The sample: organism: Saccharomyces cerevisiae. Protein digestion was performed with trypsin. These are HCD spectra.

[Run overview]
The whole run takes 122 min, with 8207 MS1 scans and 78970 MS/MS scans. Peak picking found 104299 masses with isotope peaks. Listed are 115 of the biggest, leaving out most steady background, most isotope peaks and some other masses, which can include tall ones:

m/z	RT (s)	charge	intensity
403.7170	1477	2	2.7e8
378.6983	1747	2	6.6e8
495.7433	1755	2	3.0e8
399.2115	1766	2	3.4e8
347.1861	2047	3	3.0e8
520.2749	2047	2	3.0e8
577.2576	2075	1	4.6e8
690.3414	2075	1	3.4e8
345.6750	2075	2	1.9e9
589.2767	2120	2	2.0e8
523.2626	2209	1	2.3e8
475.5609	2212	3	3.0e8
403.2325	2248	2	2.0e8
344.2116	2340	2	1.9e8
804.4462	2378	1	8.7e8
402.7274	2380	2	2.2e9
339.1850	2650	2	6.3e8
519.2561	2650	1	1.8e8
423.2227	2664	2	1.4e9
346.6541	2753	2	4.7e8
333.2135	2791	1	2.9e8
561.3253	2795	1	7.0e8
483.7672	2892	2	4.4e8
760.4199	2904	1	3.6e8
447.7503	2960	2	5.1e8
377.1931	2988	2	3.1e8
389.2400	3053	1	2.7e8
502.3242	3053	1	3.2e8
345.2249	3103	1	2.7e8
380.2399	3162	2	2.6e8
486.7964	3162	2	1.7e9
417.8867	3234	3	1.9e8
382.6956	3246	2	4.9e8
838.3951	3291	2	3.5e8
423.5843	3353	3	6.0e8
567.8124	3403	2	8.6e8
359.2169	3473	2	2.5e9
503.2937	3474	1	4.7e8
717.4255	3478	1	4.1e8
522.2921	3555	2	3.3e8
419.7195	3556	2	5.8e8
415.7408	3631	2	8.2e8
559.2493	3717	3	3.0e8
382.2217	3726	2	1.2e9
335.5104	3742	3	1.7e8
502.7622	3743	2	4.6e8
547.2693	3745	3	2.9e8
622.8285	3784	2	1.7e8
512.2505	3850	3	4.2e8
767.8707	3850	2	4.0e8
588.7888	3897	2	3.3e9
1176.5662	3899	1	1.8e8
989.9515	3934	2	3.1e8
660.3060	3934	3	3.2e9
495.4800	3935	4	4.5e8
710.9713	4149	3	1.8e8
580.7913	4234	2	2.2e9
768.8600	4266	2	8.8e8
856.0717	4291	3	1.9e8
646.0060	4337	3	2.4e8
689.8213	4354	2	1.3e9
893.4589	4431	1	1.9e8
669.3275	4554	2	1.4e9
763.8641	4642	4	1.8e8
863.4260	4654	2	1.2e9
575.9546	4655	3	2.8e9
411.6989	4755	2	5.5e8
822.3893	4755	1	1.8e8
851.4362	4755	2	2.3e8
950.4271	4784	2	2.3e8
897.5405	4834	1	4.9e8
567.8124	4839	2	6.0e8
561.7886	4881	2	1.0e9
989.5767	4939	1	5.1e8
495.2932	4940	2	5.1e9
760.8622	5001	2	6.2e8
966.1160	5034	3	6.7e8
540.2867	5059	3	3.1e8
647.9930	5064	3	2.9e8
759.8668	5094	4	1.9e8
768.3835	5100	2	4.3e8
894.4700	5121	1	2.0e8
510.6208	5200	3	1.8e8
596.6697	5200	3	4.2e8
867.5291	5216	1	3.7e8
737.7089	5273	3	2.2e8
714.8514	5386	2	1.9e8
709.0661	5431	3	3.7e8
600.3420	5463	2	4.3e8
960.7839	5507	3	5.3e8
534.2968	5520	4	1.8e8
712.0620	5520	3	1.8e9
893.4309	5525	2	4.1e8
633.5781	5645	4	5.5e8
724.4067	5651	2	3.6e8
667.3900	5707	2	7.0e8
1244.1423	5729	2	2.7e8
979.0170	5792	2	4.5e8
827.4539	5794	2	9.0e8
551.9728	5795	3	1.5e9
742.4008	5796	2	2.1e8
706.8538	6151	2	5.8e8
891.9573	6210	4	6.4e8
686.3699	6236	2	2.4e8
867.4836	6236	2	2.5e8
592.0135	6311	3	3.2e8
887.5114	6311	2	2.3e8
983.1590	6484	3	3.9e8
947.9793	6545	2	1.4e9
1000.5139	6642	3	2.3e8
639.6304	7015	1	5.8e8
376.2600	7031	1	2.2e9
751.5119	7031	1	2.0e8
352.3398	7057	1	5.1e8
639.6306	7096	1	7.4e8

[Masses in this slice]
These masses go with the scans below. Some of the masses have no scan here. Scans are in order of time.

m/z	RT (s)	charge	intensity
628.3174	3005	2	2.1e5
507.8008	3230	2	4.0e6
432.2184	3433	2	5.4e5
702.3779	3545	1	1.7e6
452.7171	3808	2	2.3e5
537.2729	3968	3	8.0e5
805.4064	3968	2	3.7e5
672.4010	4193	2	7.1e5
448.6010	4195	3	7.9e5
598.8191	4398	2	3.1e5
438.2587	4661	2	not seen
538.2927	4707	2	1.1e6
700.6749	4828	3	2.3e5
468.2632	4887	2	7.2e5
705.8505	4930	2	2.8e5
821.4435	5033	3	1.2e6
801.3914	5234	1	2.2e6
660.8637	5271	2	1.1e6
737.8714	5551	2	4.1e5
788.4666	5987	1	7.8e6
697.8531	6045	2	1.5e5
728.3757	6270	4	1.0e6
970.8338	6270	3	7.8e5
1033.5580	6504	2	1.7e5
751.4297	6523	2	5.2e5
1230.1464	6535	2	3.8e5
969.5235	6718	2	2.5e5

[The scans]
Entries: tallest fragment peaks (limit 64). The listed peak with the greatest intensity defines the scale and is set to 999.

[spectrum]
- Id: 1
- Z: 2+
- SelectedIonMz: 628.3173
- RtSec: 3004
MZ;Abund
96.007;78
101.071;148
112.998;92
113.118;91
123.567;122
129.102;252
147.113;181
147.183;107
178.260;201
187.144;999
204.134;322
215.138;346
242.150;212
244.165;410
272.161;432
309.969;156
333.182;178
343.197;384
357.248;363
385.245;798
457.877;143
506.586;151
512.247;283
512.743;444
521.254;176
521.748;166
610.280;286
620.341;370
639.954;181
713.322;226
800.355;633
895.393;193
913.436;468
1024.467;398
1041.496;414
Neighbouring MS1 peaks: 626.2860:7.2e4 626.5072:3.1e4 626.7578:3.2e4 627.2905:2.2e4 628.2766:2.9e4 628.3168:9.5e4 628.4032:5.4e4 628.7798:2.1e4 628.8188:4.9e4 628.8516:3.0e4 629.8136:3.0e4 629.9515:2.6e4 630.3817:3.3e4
What each peak is:
- y1 +K, 147.113
- y2 +G, 204.134
- y3 +E, 333.182
- y6 +HEN, 713.322
- y7 +S, 800.355
- y8 +L, 913.436
- y9 +Q, 1041.496
- y9(2+), 521.254
- b2 +TL, 215.138
- b3 +Q, 343.197
- y1-H2O, 129.102
- y9-NH3, 1024.467
- y9-H2O(2+), 512.247
- y9-NH3(2+), 512.743
- a2, 187.144
- int LQ, 242.150
- imm. Q, 101.071
Best candidate: TLQLSHENEGK (99%)

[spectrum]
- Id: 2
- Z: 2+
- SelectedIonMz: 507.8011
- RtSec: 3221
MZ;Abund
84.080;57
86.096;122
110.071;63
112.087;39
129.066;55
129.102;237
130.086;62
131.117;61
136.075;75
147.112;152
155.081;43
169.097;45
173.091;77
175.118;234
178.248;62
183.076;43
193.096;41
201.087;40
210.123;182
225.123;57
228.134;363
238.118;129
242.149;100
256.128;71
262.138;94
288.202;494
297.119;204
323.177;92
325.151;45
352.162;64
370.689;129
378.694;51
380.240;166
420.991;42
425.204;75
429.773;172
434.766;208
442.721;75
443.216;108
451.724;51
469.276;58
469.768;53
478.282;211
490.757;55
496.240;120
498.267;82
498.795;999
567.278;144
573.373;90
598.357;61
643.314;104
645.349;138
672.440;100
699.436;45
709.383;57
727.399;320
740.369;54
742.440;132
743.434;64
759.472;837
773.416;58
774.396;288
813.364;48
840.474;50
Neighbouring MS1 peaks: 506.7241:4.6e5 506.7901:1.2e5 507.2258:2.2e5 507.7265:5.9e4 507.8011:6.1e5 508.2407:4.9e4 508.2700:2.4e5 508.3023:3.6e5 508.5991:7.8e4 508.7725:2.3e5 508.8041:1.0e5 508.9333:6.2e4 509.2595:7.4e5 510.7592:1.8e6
What each peak is:
- y1 +R, 175.118
- y2 +I, 288.202
- y6, 743.434
- b2 +AT, 173.091
- b6, 598.357
- b7 +E, 727.399
- b8 +I, 840.474
- b2-H2O, 155.081
- b7-H2O, 709.383
- precursor-H2O(2+), 498.795
- imm. K-NH3, 84.080
- imm. L/I, 86.096
- imm. R-NH3, 112.087
Best candidate: ATVPKTEIR (45%)

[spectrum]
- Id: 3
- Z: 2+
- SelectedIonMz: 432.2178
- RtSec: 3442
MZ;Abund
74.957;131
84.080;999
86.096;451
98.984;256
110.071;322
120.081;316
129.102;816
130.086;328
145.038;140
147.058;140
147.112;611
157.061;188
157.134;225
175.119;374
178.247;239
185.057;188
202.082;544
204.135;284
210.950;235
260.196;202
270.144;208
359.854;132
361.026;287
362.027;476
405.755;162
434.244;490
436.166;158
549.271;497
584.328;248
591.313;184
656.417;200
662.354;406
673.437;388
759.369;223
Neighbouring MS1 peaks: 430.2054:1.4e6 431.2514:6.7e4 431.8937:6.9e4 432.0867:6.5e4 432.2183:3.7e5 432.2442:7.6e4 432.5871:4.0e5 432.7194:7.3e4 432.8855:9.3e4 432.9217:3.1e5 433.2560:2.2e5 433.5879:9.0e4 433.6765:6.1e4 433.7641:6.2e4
What each peak is:
- y1 +K, 147.112
- y2 +I, 260.196
- y3 +C[+71.0371], 434.244
- y4 +D, 549.271
- y5 +L, 662.354
- b2 +SN, 202.082
- y1-H2O, 129.102
- y1-NH3, 130.086
- y6-NH3, 759.369
- b2-NH3, 185.057
- imm. K-NH3, 84.080
- imm. L/I, 86.096
Best candidate: SNLDC[+71.0371]IK (90%)

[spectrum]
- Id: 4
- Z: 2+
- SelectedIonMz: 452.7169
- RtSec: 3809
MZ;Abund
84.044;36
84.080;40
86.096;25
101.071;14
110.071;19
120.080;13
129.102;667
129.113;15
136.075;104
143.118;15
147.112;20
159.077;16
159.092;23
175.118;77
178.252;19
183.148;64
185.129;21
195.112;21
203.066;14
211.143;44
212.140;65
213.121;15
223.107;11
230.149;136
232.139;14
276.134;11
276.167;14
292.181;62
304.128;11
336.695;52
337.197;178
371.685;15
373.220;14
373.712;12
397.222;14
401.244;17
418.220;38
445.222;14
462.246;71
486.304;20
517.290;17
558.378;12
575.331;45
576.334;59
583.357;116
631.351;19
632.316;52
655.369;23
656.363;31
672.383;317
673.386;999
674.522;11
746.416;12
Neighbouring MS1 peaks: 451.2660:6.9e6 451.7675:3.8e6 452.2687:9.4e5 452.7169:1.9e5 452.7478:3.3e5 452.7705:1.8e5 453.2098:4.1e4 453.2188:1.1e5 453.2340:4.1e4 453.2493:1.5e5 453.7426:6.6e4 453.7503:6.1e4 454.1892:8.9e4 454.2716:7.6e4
What each peak is:
- y1 +R, 175.118
- y2 +G, 232.139
- y3 +W, 418.220
- y4 +V, 517.290
- y5 +D, 632.316
- y6-H2O(2+), 371.685
- imm. Q-NH3, 84.044
- imm. Q, 101.071
- imm. R, 129.113
- imm. W, 159.092
Best candidate: SGQDVWGR (90%)

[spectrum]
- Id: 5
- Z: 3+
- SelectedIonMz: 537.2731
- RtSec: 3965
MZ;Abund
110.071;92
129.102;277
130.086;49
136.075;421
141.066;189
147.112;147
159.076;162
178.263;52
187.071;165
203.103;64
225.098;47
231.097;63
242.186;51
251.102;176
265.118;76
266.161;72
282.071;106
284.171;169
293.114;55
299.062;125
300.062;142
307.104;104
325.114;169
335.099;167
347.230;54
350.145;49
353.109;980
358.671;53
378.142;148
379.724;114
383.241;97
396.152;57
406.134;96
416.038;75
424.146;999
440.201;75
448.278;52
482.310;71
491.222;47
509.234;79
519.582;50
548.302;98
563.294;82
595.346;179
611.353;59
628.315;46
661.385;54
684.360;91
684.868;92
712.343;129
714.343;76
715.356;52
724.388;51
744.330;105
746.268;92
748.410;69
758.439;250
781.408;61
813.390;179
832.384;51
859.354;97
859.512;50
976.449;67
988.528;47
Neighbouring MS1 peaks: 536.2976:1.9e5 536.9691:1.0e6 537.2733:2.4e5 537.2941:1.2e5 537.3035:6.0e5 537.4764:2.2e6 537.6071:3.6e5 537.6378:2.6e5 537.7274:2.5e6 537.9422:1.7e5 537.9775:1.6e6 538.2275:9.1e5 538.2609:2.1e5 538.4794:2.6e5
What each peak is:
- y1 +K, 147.112
- y3 +SI, 347.230
- y4 +T, 448.278
- y5 +F, 595.346
- y6 +E, 724.388
- y7 +G, 781.408
- b2 +TE, 231.097
- b6, 715.356
- y1-H2O, 129.102
- y1-NH3, 130.086
- y2-H2O, 242.186
- a2, 203.103
Best candidate: TEKEINNGEFTSIK (90%)

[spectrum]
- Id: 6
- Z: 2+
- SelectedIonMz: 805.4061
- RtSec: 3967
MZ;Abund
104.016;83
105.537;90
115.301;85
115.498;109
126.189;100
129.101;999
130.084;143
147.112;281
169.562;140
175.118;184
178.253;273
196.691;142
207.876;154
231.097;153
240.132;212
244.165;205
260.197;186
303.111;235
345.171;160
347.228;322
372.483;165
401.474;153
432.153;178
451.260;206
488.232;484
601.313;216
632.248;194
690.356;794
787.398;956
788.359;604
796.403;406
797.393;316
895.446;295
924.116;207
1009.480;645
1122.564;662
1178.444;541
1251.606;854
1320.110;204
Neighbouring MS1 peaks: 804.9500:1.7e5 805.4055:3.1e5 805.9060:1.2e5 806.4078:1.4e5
Same neutral mass as scan 5, at another charge and at about the same time. The peaks in common include that scan's b2, y1 and y3.
What each peak is:
- y1 +K, 147.112
- y2 +I, 260.197
- y3 +S, 347.228
- y8, 895.446
- y9 +N, 1009.480
- y10 +I, 1122.564
- y11 +E, 1251.606
- y12(2+) +K, 690.356
- b2 +TE, 231.097
- b4 +KE, 488.232
- b5 +I, 601.313
- y1-H2O, 129.101
- y1-NH3, 130.084
- precursor-H2O(2+), 796.403
Best candidate: TEKEINNGEFTSIK (99%)

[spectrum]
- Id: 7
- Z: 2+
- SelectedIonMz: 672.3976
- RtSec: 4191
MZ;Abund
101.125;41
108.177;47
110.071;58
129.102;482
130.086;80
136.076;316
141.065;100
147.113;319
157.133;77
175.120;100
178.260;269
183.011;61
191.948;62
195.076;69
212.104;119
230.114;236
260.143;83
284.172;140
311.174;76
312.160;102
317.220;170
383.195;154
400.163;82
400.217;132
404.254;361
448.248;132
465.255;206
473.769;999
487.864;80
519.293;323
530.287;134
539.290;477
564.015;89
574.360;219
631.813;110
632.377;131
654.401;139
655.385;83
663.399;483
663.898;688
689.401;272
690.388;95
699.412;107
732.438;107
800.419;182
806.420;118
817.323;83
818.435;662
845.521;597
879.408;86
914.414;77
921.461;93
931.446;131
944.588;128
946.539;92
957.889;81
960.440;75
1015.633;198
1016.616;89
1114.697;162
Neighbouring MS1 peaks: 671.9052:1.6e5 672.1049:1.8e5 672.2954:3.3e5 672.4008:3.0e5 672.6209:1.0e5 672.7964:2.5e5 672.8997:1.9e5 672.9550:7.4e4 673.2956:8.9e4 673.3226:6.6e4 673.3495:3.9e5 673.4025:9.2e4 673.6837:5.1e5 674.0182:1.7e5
What each peak is:
- y1 +K, 147.113
- y4 +SVD, 448.248
- y8, 845.521
- y9 +V, 944.588
- y10 +A, 1015.633
- y11 +V, 1114.697
- b2 +QT, 230.114
- b4 +VA, 400.217
- b7 +VGV, 655.385
- y1-H2O, 129.102
- y1-NH3, 130.086
- b2-H2O, 212.104
- b3-H2O, 311.174
- b3-NH3, 312.160
- b4-NH3, 383.195
- b6-NH3, 539.290
- precursor-H2O(2+), 663.399
- precursor-NH3(2+), 663.898
Best candidate: QTVAVGVIKSVDK (99%)

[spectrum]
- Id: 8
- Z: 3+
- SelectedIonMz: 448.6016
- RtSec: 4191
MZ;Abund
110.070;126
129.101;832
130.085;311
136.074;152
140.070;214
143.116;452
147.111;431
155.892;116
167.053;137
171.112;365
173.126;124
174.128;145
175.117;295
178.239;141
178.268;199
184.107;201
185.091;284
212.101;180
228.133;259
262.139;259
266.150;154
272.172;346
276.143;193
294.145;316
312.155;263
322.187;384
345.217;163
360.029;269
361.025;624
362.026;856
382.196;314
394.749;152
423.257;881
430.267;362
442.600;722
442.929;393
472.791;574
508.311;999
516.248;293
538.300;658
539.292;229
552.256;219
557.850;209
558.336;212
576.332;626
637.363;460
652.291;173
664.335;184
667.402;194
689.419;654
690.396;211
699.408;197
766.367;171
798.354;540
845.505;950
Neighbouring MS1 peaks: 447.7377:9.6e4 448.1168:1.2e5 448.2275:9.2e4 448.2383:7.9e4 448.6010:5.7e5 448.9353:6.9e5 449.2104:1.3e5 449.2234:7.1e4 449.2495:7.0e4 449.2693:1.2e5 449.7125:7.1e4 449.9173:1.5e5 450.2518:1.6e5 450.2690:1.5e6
What each peak is:
- y1 +K, 147.111
- y2 +D, 262.139
- y5 +KSV, 576.332
- y6 +I, 689.419
- y6(2+), 345.217
- y7(2+) +V, 394.749
- y8 +G, 845.505
- y8(2+), 423.257
- y9(2+) +V, 472.791
- y10(2+) +A, 508.311
- y11(2+) +V, 557.850
- y1-H2O, 129.101
- y1-NH3, 130.085
- b2-H2O, 212.101
- b3-NH3, 312.155
- b6-H2O, 538.300
- b7-H2O, 637.363
- precursor-H2O(3+), 442.600
- precursor-NH3(3+), 442.929
- int VA-CO, 143.116
- int VA, 171.112
- int AVG, 228.133
Best candidate: QTVAVGVIKSVDK (99%)

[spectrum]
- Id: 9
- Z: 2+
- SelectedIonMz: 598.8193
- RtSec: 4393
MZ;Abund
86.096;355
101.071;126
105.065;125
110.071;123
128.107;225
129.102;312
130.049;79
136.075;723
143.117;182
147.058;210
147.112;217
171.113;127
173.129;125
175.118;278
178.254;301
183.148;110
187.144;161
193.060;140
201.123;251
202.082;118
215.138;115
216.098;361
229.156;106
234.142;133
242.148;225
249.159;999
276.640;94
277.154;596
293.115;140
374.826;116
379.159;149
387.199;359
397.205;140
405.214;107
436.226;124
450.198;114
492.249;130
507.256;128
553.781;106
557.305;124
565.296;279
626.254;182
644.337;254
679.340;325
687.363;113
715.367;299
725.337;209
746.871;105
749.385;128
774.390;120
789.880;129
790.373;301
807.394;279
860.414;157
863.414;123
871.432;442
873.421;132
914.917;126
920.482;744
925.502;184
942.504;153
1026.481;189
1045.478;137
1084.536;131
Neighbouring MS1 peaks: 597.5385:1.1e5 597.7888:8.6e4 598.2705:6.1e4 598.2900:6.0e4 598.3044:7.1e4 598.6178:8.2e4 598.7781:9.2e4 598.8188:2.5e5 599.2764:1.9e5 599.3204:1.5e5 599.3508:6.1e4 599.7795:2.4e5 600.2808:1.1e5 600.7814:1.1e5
What each peak is:
- y1 +K, 147.112
- y2 +S, 234.142
- y3 +Y, 397.205
- y5 +PA, 565.296
- y6 +N, 679.340
- y7 +Q, 807.394
- y8 +L, 920.482
- b2 +LY, 277.154
- y1-H2O, 129.102
- y7-NH3, 790.373
- a2, 249.159
- int YLQ, 405.214
- imm. L/I, 86.096
- imm. Q, 101.071
- imm. Y, 136.075
Best candidate: LYLQNPAYSK (99%)

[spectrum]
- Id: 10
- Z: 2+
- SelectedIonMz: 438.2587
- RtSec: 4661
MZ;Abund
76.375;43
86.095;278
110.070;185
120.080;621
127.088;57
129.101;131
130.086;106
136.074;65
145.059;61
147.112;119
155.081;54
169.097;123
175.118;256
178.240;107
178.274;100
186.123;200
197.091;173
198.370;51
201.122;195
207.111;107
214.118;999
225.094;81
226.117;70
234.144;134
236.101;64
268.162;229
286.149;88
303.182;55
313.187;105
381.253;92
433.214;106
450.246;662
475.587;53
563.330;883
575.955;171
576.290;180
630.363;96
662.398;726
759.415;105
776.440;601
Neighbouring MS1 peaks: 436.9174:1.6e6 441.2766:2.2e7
What each peak is:
- y1 +R, 175.118
- y3 +FQ, 450.246
- y4 +L, 563.330
- y5 +V, 662.398
- y6 +N, 776.440
- b2 +VN, 214.118
- b3 +V, 313.187
- y2-NH3, 286.149
- y6-NH3, 759.415
- b2-NH3, 197.091
- a2, 186.123
- imm. L/I, 86.095
- imm. F, 120.080
Best candidate: VNVLFQR (99%)

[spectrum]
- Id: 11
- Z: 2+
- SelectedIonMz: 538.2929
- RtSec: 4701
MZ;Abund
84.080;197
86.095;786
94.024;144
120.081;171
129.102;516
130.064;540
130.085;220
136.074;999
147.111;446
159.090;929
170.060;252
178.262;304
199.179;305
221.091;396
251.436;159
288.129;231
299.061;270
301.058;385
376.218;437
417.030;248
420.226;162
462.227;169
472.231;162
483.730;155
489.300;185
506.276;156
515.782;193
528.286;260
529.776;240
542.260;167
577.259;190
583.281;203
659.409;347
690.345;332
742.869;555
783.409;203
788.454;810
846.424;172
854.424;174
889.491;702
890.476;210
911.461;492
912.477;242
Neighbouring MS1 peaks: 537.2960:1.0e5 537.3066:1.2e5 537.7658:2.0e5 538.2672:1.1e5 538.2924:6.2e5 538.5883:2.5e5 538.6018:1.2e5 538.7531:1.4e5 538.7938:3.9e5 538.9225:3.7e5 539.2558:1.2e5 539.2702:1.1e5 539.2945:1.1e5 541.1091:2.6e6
What each peak is:
- y1 +K, 147.111
- y4 +SAA, 376.218
- y5 +I, 489.300
- y7 +GL, 659.409
- y8 +E, 788.454
- y9 +T, 889.491
- b2 +WT, 288.129
- y1-H2O, 129.102
- y1-NH3, 130.085
- b9-H2O, 911.461
- precursor-NH3(2+), 529.776
- imm. K-NH3, 84.080
- imm. L/I, 86.095
- imm. W, 159.090
Best candidate: WTEGLISAAK (99%)

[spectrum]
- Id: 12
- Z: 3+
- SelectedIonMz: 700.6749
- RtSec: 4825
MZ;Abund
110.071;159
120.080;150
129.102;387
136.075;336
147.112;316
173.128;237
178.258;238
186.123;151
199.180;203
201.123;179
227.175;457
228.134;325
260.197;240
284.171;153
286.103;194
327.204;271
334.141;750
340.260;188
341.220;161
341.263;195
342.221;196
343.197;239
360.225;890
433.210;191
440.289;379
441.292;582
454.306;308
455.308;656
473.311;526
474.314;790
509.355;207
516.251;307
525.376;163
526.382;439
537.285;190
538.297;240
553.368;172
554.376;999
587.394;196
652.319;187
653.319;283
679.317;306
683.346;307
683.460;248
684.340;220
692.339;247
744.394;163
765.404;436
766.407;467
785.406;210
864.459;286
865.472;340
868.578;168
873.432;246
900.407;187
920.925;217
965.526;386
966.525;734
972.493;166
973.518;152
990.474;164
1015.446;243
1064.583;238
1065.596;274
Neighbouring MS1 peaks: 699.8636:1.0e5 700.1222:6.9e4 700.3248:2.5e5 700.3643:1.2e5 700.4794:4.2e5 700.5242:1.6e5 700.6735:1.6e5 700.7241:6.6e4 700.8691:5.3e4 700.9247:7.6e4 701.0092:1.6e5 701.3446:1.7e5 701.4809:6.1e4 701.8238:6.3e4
What each peak is:
- y1 +K, 147.112
- y2 +L, 260.197
- y8, 900.407
- y9 +D, 1015.446
- b7, 744.394
- b8 +E, 873.432
- b9 +V, 972.493
- b17(2+), 920.925
- y1-H2O, 129.102
- imm. H, 110.071
Best candidate: KNSDSLVEVIDGSHDEDLK (90%)

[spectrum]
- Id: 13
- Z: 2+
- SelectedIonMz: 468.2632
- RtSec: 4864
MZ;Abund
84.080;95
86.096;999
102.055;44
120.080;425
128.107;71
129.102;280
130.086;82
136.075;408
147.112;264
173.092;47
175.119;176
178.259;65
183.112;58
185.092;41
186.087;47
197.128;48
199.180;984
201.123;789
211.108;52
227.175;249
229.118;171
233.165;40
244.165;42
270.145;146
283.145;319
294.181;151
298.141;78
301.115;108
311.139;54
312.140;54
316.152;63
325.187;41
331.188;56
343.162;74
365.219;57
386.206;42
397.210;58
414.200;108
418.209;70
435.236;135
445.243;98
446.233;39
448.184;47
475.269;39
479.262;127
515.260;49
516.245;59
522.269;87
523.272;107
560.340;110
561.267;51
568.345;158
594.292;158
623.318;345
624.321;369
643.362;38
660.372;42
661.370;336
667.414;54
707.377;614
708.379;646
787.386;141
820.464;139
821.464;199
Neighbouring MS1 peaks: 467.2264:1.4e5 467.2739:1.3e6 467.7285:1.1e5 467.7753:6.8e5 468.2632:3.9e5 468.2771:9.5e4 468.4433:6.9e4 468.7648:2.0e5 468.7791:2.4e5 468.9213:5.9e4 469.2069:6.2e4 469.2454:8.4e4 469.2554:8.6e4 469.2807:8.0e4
What each peak is: none
Best candidate: unknown

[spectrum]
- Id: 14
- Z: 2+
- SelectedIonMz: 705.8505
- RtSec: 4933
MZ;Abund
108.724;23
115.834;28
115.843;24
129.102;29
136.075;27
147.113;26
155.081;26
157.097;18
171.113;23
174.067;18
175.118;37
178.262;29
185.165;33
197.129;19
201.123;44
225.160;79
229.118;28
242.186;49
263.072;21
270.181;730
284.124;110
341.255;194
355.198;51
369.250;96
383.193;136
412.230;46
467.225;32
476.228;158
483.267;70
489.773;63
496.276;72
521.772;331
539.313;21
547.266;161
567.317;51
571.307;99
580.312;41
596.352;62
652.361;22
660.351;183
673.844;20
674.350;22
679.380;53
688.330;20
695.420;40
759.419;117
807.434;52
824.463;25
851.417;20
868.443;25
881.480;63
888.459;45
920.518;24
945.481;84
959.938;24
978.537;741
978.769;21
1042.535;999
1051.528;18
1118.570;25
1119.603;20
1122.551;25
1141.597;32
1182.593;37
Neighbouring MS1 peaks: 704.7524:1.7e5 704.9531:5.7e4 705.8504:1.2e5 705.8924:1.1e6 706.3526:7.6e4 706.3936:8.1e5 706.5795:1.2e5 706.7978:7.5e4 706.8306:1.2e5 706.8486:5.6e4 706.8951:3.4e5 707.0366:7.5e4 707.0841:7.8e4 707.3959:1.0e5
What each peak is:
- y1 +R, 175.118
- y3 +YE, 467.225
- y4 +I, 580.312
- y5 +V, 679.380
- y6 +Q, 807.434
- y7 +L, 920.518
- y9 +DM[+15.9949], 1182.593
- b2 +VE, 229.118
- a2, 201.123
- imm. Y, 136.075
Best candidate: VEDM[+15.9949]LQVIYER (90%)

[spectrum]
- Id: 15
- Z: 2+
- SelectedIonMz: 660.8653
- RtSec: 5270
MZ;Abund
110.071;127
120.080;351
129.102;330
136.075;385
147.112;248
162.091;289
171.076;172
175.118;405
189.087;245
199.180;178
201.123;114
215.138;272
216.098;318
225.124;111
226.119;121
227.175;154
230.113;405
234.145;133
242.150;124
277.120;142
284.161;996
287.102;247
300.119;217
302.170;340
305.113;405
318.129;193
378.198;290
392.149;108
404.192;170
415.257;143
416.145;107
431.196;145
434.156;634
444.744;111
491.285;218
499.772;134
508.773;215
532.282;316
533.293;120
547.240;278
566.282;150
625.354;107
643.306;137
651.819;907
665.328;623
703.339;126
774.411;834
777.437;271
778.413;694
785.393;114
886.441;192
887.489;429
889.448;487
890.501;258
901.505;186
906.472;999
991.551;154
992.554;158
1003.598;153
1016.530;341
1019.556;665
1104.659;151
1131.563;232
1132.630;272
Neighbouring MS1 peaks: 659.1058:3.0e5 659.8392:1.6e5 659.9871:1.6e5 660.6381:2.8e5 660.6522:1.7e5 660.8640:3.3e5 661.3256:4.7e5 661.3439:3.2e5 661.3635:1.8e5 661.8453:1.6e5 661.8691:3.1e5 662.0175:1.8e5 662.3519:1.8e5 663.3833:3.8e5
What each peak is:
- y1 +K, 147.112
- y2 +S, 234.145
- y4 +GS, 378.198
- y5 +I, 491.285
- y6 +C[+71.0371], 665.328
- y7 +I, 778.413
- y8 +Q, 906.472
- y9 +I, 1019.556
- y10 +L, 1132.630
- b2 +ST, 189.087
- b3 +L, 302.170
- b4 +I, 415.257
- y1-H2O, 129.102
- y8-NH3, 889.448
- b2-H2O, 171.076
- b3-H2O, 284.161
Best candidate: STLIQIC[+71.0371]IGSSK (90%)

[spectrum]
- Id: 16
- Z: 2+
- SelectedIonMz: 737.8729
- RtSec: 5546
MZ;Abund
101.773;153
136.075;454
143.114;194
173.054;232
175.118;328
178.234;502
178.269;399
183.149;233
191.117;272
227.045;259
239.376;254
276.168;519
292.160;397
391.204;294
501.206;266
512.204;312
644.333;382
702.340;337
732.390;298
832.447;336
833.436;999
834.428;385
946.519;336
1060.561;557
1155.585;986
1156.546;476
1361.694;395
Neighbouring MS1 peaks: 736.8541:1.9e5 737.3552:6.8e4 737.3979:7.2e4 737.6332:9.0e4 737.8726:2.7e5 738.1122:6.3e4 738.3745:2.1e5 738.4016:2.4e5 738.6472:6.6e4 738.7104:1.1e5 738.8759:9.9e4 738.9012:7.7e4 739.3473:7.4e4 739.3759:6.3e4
What each peak is:
- y1 +R, 175.118
- y2 +T, 276.168
- y6, 732.390
- y7 +T, 833.436
- y8 +L, 946.519
- y9 +N, 1060.561
- b5-NH3, 512.204
Best candidate: IGDENLTDIIN[+0.9840]TR (98%)

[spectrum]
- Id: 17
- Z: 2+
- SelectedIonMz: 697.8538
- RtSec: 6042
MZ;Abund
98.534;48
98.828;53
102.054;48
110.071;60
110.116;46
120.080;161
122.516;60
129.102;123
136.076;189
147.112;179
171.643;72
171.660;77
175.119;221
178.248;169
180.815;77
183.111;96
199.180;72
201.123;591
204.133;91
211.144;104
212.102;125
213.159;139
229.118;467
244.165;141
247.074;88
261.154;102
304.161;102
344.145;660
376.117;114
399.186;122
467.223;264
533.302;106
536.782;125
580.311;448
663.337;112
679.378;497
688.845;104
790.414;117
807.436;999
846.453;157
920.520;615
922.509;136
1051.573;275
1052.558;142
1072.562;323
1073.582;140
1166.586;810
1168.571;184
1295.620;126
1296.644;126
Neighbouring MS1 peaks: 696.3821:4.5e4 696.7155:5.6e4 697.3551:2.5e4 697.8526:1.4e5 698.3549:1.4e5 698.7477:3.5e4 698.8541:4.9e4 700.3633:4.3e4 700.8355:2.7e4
Compared with scan 14, the neutral mass is about 15.99 Da lighter. Shared peaks include scan 14's b2, y1, y3, y4, y5, y6 and y7. Shifted by that mass: that scan's y9 to 1166.586.
What each peak is:
- y1 +R, 175.119
- y2 +E, 304.161
- y3 +Y, 467.223
- y4 +I, 580.311
- y5 +V, 679.378
- y6 +Q, 807.436
- y7 +L, 920.520
- y9 +DM, 1166.586
- y10 +E, 1295.620
- b2 +VE, 229.118
- b3 +D, 344.145
- y6-NH3, 790.414
- a2, 201.123
- precursor-H2O(2+), 688.845
- int VI, 213.159
- int DM, 247.074
- int EDM, 376.117
- imm. E, 102.054
- imm. Y, 136.076
Best candidate: VEDMLQVIYER (99%)

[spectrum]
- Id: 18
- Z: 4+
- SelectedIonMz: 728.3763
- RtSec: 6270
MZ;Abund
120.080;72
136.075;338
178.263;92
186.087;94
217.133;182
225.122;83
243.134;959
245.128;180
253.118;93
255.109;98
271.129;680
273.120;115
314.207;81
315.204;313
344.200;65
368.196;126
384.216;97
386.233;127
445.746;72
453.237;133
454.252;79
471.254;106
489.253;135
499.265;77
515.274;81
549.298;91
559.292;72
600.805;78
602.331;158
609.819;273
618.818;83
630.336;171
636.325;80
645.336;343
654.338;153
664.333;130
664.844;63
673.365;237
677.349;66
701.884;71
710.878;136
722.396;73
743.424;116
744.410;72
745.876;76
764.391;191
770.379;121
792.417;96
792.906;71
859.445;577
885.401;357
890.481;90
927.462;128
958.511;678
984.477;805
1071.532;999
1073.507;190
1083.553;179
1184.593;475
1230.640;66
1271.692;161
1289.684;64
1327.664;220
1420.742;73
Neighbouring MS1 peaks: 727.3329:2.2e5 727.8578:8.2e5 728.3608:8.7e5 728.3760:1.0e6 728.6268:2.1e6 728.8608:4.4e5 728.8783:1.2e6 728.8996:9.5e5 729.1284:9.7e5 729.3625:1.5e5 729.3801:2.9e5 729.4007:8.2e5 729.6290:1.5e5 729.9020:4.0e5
What each peak is:
- y3 +PAK, 315.204
- y4 +A, 386.233
- y5 +Y, 549.298
- y6 +Q, 677.349
- y7 +S, 764.391
- y8 +Y, 927.462
- y9 +G, 984.477
- y10 +V, 1083.553
- y12 +PF, 1327.664
- y12(2+), 664.333
- y13(2+) +Y, 745.876
- b5, 630.336
- b6 +I, 743.424
- b7 +F, 890.481
- b7(2+), 445.746
- b11(2+), 618.818
- b12(2+) +A, 654.338
- b13 +L, 1420.742
- b13(2+), 710.878
- b14(2+) +Y, 792.417
- b10-H2O(2+), 559.292
- b11-H2O(2+), 609.819
- b12-H2O, 1289.684
- b12-H2O(2+), 645.336
- b13-H2O(2+), 701.884
- imm. F, 120.080
- imm. Y, 136.075
Best candidate: EHHLIIFSSATALYPFVGYSQYAPAK (98%)

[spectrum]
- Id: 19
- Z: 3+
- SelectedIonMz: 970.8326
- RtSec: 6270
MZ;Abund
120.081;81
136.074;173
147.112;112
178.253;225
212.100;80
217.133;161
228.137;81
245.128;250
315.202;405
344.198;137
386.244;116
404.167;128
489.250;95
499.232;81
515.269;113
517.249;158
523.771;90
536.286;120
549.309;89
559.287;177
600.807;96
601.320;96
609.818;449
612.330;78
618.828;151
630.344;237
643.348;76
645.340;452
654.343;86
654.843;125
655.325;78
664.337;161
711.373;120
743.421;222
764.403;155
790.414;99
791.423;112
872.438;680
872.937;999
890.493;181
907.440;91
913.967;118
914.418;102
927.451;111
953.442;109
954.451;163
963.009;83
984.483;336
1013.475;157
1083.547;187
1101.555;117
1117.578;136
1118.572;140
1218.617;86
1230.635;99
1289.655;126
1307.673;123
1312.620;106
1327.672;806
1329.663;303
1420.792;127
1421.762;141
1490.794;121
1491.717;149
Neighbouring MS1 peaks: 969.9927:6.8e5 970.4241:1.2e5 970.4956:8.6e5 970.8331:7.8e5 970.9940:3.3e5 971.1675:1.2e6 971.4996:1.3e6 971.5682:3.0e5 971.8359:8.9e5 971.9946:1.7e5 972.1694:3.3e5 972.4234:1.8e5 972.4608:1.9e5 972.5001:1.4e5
Same neutral mass as scan 18, at another charge and at about the same time. Shared peaks include that scan's y3, y5, y7, y8, y9, y10, y12 and y12(2+).
What each peak is:
- y1 +K, 147.112
- y3 +PA, 315.202
- y4 +A, 386.244
- y5 +Y, 549.309
- y7 +SQ, 764.403
- y8 +Y, 927.451
- y9 +G, 984.483
- y10 +V, 1083.547
- y11 +F, 1230.635
- y12 +P, 1327.672
- y12(2+), 664.337
- b3 +EHH, 404.167
- b4 +L, 517.249
- b5 +I, 630.344
- b6 +I, 743.421
- b7 +F, 890.493
- b11(2+), 618.828
- b12 +A, 1307.673
- b12(2+), 654.343
- b20(2+), 1117.578
- y12-H2O(2+), 655.325
- b4-H2O, 499.232
- b5-H2O, 612.330
- b9-H2O(2+), 523.771
- b10-H2O(2+), 559.287
- b11-H2O, 1218.617
- b11-H2O(2+), 609.818
- b12-H2O, 1289.655
- b12-H2O(2+), 645.340
- int PF-CO, 217.133
- int PF, 245.128
- int PFV, 344.198
- imm. F, 120.081
- imm. Y, 136.074
- b12(2+) 13C, 654.843
Best candidate: EHHLIIFSSATALYPFVGYSQYAPAK (99%)

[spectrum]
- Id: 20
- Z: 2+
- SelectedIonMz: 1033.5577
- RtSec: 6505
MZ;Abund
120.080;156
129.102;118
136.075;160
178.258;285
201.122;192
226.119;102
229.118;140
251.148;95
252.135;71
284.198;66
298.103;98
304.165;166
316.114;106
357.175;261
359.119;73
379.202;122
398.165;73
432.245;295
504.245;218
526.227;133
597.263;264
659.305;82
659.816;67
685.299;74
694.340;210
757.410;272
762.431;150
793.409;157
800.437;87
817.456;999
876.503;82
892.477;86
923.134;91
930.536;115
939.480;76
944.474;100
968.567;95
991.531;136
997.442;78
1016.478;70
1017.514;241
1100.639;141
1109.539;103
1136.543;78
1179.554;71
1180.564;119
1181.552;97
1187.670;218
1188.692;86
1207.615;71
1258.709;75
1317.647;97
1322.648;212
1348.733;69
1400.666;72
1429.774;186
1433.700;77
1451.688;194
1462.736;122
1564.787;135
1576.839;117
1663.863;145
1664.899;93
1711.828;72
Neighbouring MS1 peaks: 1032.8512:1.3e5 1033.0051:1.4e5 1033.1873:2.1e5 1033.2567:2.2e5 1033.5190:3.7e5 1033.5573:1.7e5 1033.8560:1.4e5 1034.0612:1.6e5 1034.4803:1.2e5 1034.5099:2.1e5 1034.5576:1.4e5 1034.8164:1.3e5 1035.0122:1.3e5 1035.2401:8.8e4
What each peak is:
- y7, 817.456
- y8 +I, 930.536
- y10 +GL, 1100.639
- y11 +S, 1187.670
- y12 +A, 1258.709
- y14 +GN, 1429.774
- y15 +F, 1576.839
- y16 +S, 1663.863
- b3 +GVF, 304.165
- a2, 129.102
- imm. F, 120.080
Best candidate: GVFVSFGNASGLIPPFSITR (90%)

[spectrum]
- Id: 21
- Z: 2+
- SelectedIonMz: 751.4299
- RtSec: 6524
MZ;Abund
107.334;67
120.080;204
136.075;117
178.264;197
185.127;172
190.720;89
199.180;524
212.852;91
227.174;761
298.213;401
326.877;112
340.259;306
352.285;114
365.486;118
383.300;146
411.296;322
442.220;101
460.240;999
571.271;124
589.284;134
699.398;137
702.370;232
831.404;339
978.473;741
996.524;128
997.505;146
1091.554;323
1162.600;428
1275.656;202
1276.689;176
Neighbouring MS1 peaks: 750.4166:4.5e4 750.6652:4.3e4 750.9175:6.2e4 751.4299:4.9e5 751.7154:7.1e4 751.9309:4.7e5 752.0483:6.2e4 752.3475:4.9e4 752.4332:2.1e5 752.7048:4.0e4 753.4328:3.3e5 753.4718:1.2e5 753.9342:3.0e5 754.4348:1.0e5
What each peak is:
- y4, 460.240
- y5 +E, 589.284
- y6 +I, 702.370
- y7 +E, 831.404
- y8 +F, 978.473
- y9 +L, 1091.554
- y10 +A, 1162.600
- b2 +LL, 227.174
- b3 +L, 340.259
- b4 +A, 411.296
- y5-H2O, 571.271
- a2, 199.180
- a4, 383.300
- int LA, 185.127
- int LLA, 298.213
- imm. F, 120.080
Best candidate: LLLALFEIEPESK (99%)

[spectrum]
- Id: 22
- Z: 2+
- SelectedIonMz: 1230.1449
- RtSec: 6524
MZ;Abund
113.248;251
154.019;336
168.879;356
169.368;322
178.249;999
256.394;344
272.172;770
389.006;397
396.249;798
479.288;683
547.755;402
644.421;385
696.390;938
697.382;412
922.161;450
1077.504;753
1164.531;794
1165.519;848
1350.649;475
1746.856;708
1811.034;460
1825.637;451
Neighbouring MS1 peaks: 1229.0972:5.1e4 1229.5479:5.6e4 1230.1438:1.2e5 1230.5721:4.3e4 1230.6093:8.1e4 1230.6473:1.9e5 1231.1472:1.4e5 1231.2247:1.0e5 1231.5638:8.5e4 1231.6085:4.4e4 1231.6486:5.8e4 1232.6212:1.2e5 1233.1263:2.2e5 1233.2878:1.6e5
What each peak is: none
Best candidate: none found

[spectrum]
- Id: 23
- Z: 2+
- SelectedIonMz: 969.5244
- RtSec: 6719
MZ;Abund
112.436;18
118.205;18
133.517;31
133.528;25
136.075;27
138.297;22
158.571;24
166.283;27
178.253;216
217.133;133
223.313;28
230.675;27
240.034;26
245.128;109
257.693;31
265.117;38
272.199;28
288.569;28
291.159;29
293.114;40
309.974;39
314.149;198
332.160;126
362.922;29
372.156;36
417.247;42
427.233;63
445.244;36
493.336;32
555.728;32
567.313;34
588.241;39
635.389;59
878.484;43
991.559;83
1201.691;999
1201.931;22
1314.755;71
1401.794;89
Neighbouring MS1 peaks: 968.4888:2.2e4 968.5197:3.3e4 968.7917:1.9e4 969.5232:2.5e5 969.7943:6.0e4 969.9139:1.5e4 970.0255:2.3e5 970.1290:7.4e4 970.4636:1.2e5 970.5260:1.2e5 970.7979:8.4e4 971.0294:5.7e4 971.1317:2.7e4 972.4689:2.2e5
What each peak is:
- y5, 635.389
- y7 +QD, 878.484
- y8 +L, 991.559
- y10 +PI, 1201.691
- y11 +I, 1314.755
- y12 +S, 1401.794
- b2 +EY, 293.114
- b3-H2O, 372.156
- a2, 265.117
- int PF-CO, 217.133
- int PF, 245.128
- int PFS-H2O, 314.149
- int PFS, 332.160
- int PFSI, 445.244
- int PILQD, 567.313
- imm. Y, 136.075
Best candidate: EYPFSIPILQDVTFLR (90%)

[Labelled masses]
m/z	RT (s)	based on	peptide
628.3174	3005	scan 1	TLQLSHENEGK
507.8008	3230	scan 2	ATVPKTEIR (only a guess)
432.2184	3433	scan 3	SNLDC[+71.0371]IK
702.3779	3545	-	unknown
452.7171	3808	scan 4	SGQDVWGR
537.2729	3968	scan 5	TEKEINNGEFTSIK
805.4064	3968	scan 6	TEKEINNGEFTSIK
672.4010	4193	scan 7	QTVAVGVIKSVDK
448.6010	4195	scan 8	QTVAVGVIKSVDK
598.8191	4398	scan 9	LYLQNPAYSK
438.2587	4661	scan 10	VNVLFQR
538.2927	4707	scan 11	WTEGLISAAK
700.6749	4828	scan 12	KNSDSLVEVIDGSHDEDLK
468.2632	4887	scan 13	unknown
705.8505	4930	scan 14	VEDM[+15.9949]LQVIYER
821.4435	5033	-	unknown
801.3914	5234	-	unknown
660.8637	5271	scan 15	STLIQIC[+71.0371]IGSSK
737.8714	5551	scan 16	IGDENLTDIIN[+0.9840]TR
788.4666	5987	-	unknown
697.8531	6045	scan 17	VEDMLQVIYER
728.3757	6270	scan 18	EHHLIIFSSATALYPFVGYSQYAPAK
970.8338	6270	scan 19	EHHLIIFSSATALYPFVGYSQYAPAK
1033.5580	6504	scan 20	GVFVSFGNASGLIPPFSITR
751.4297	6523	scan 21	LLLALFEIEPESK
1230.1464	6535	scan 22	unknown
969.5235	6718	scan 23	EYPFSIPILQDVTFLR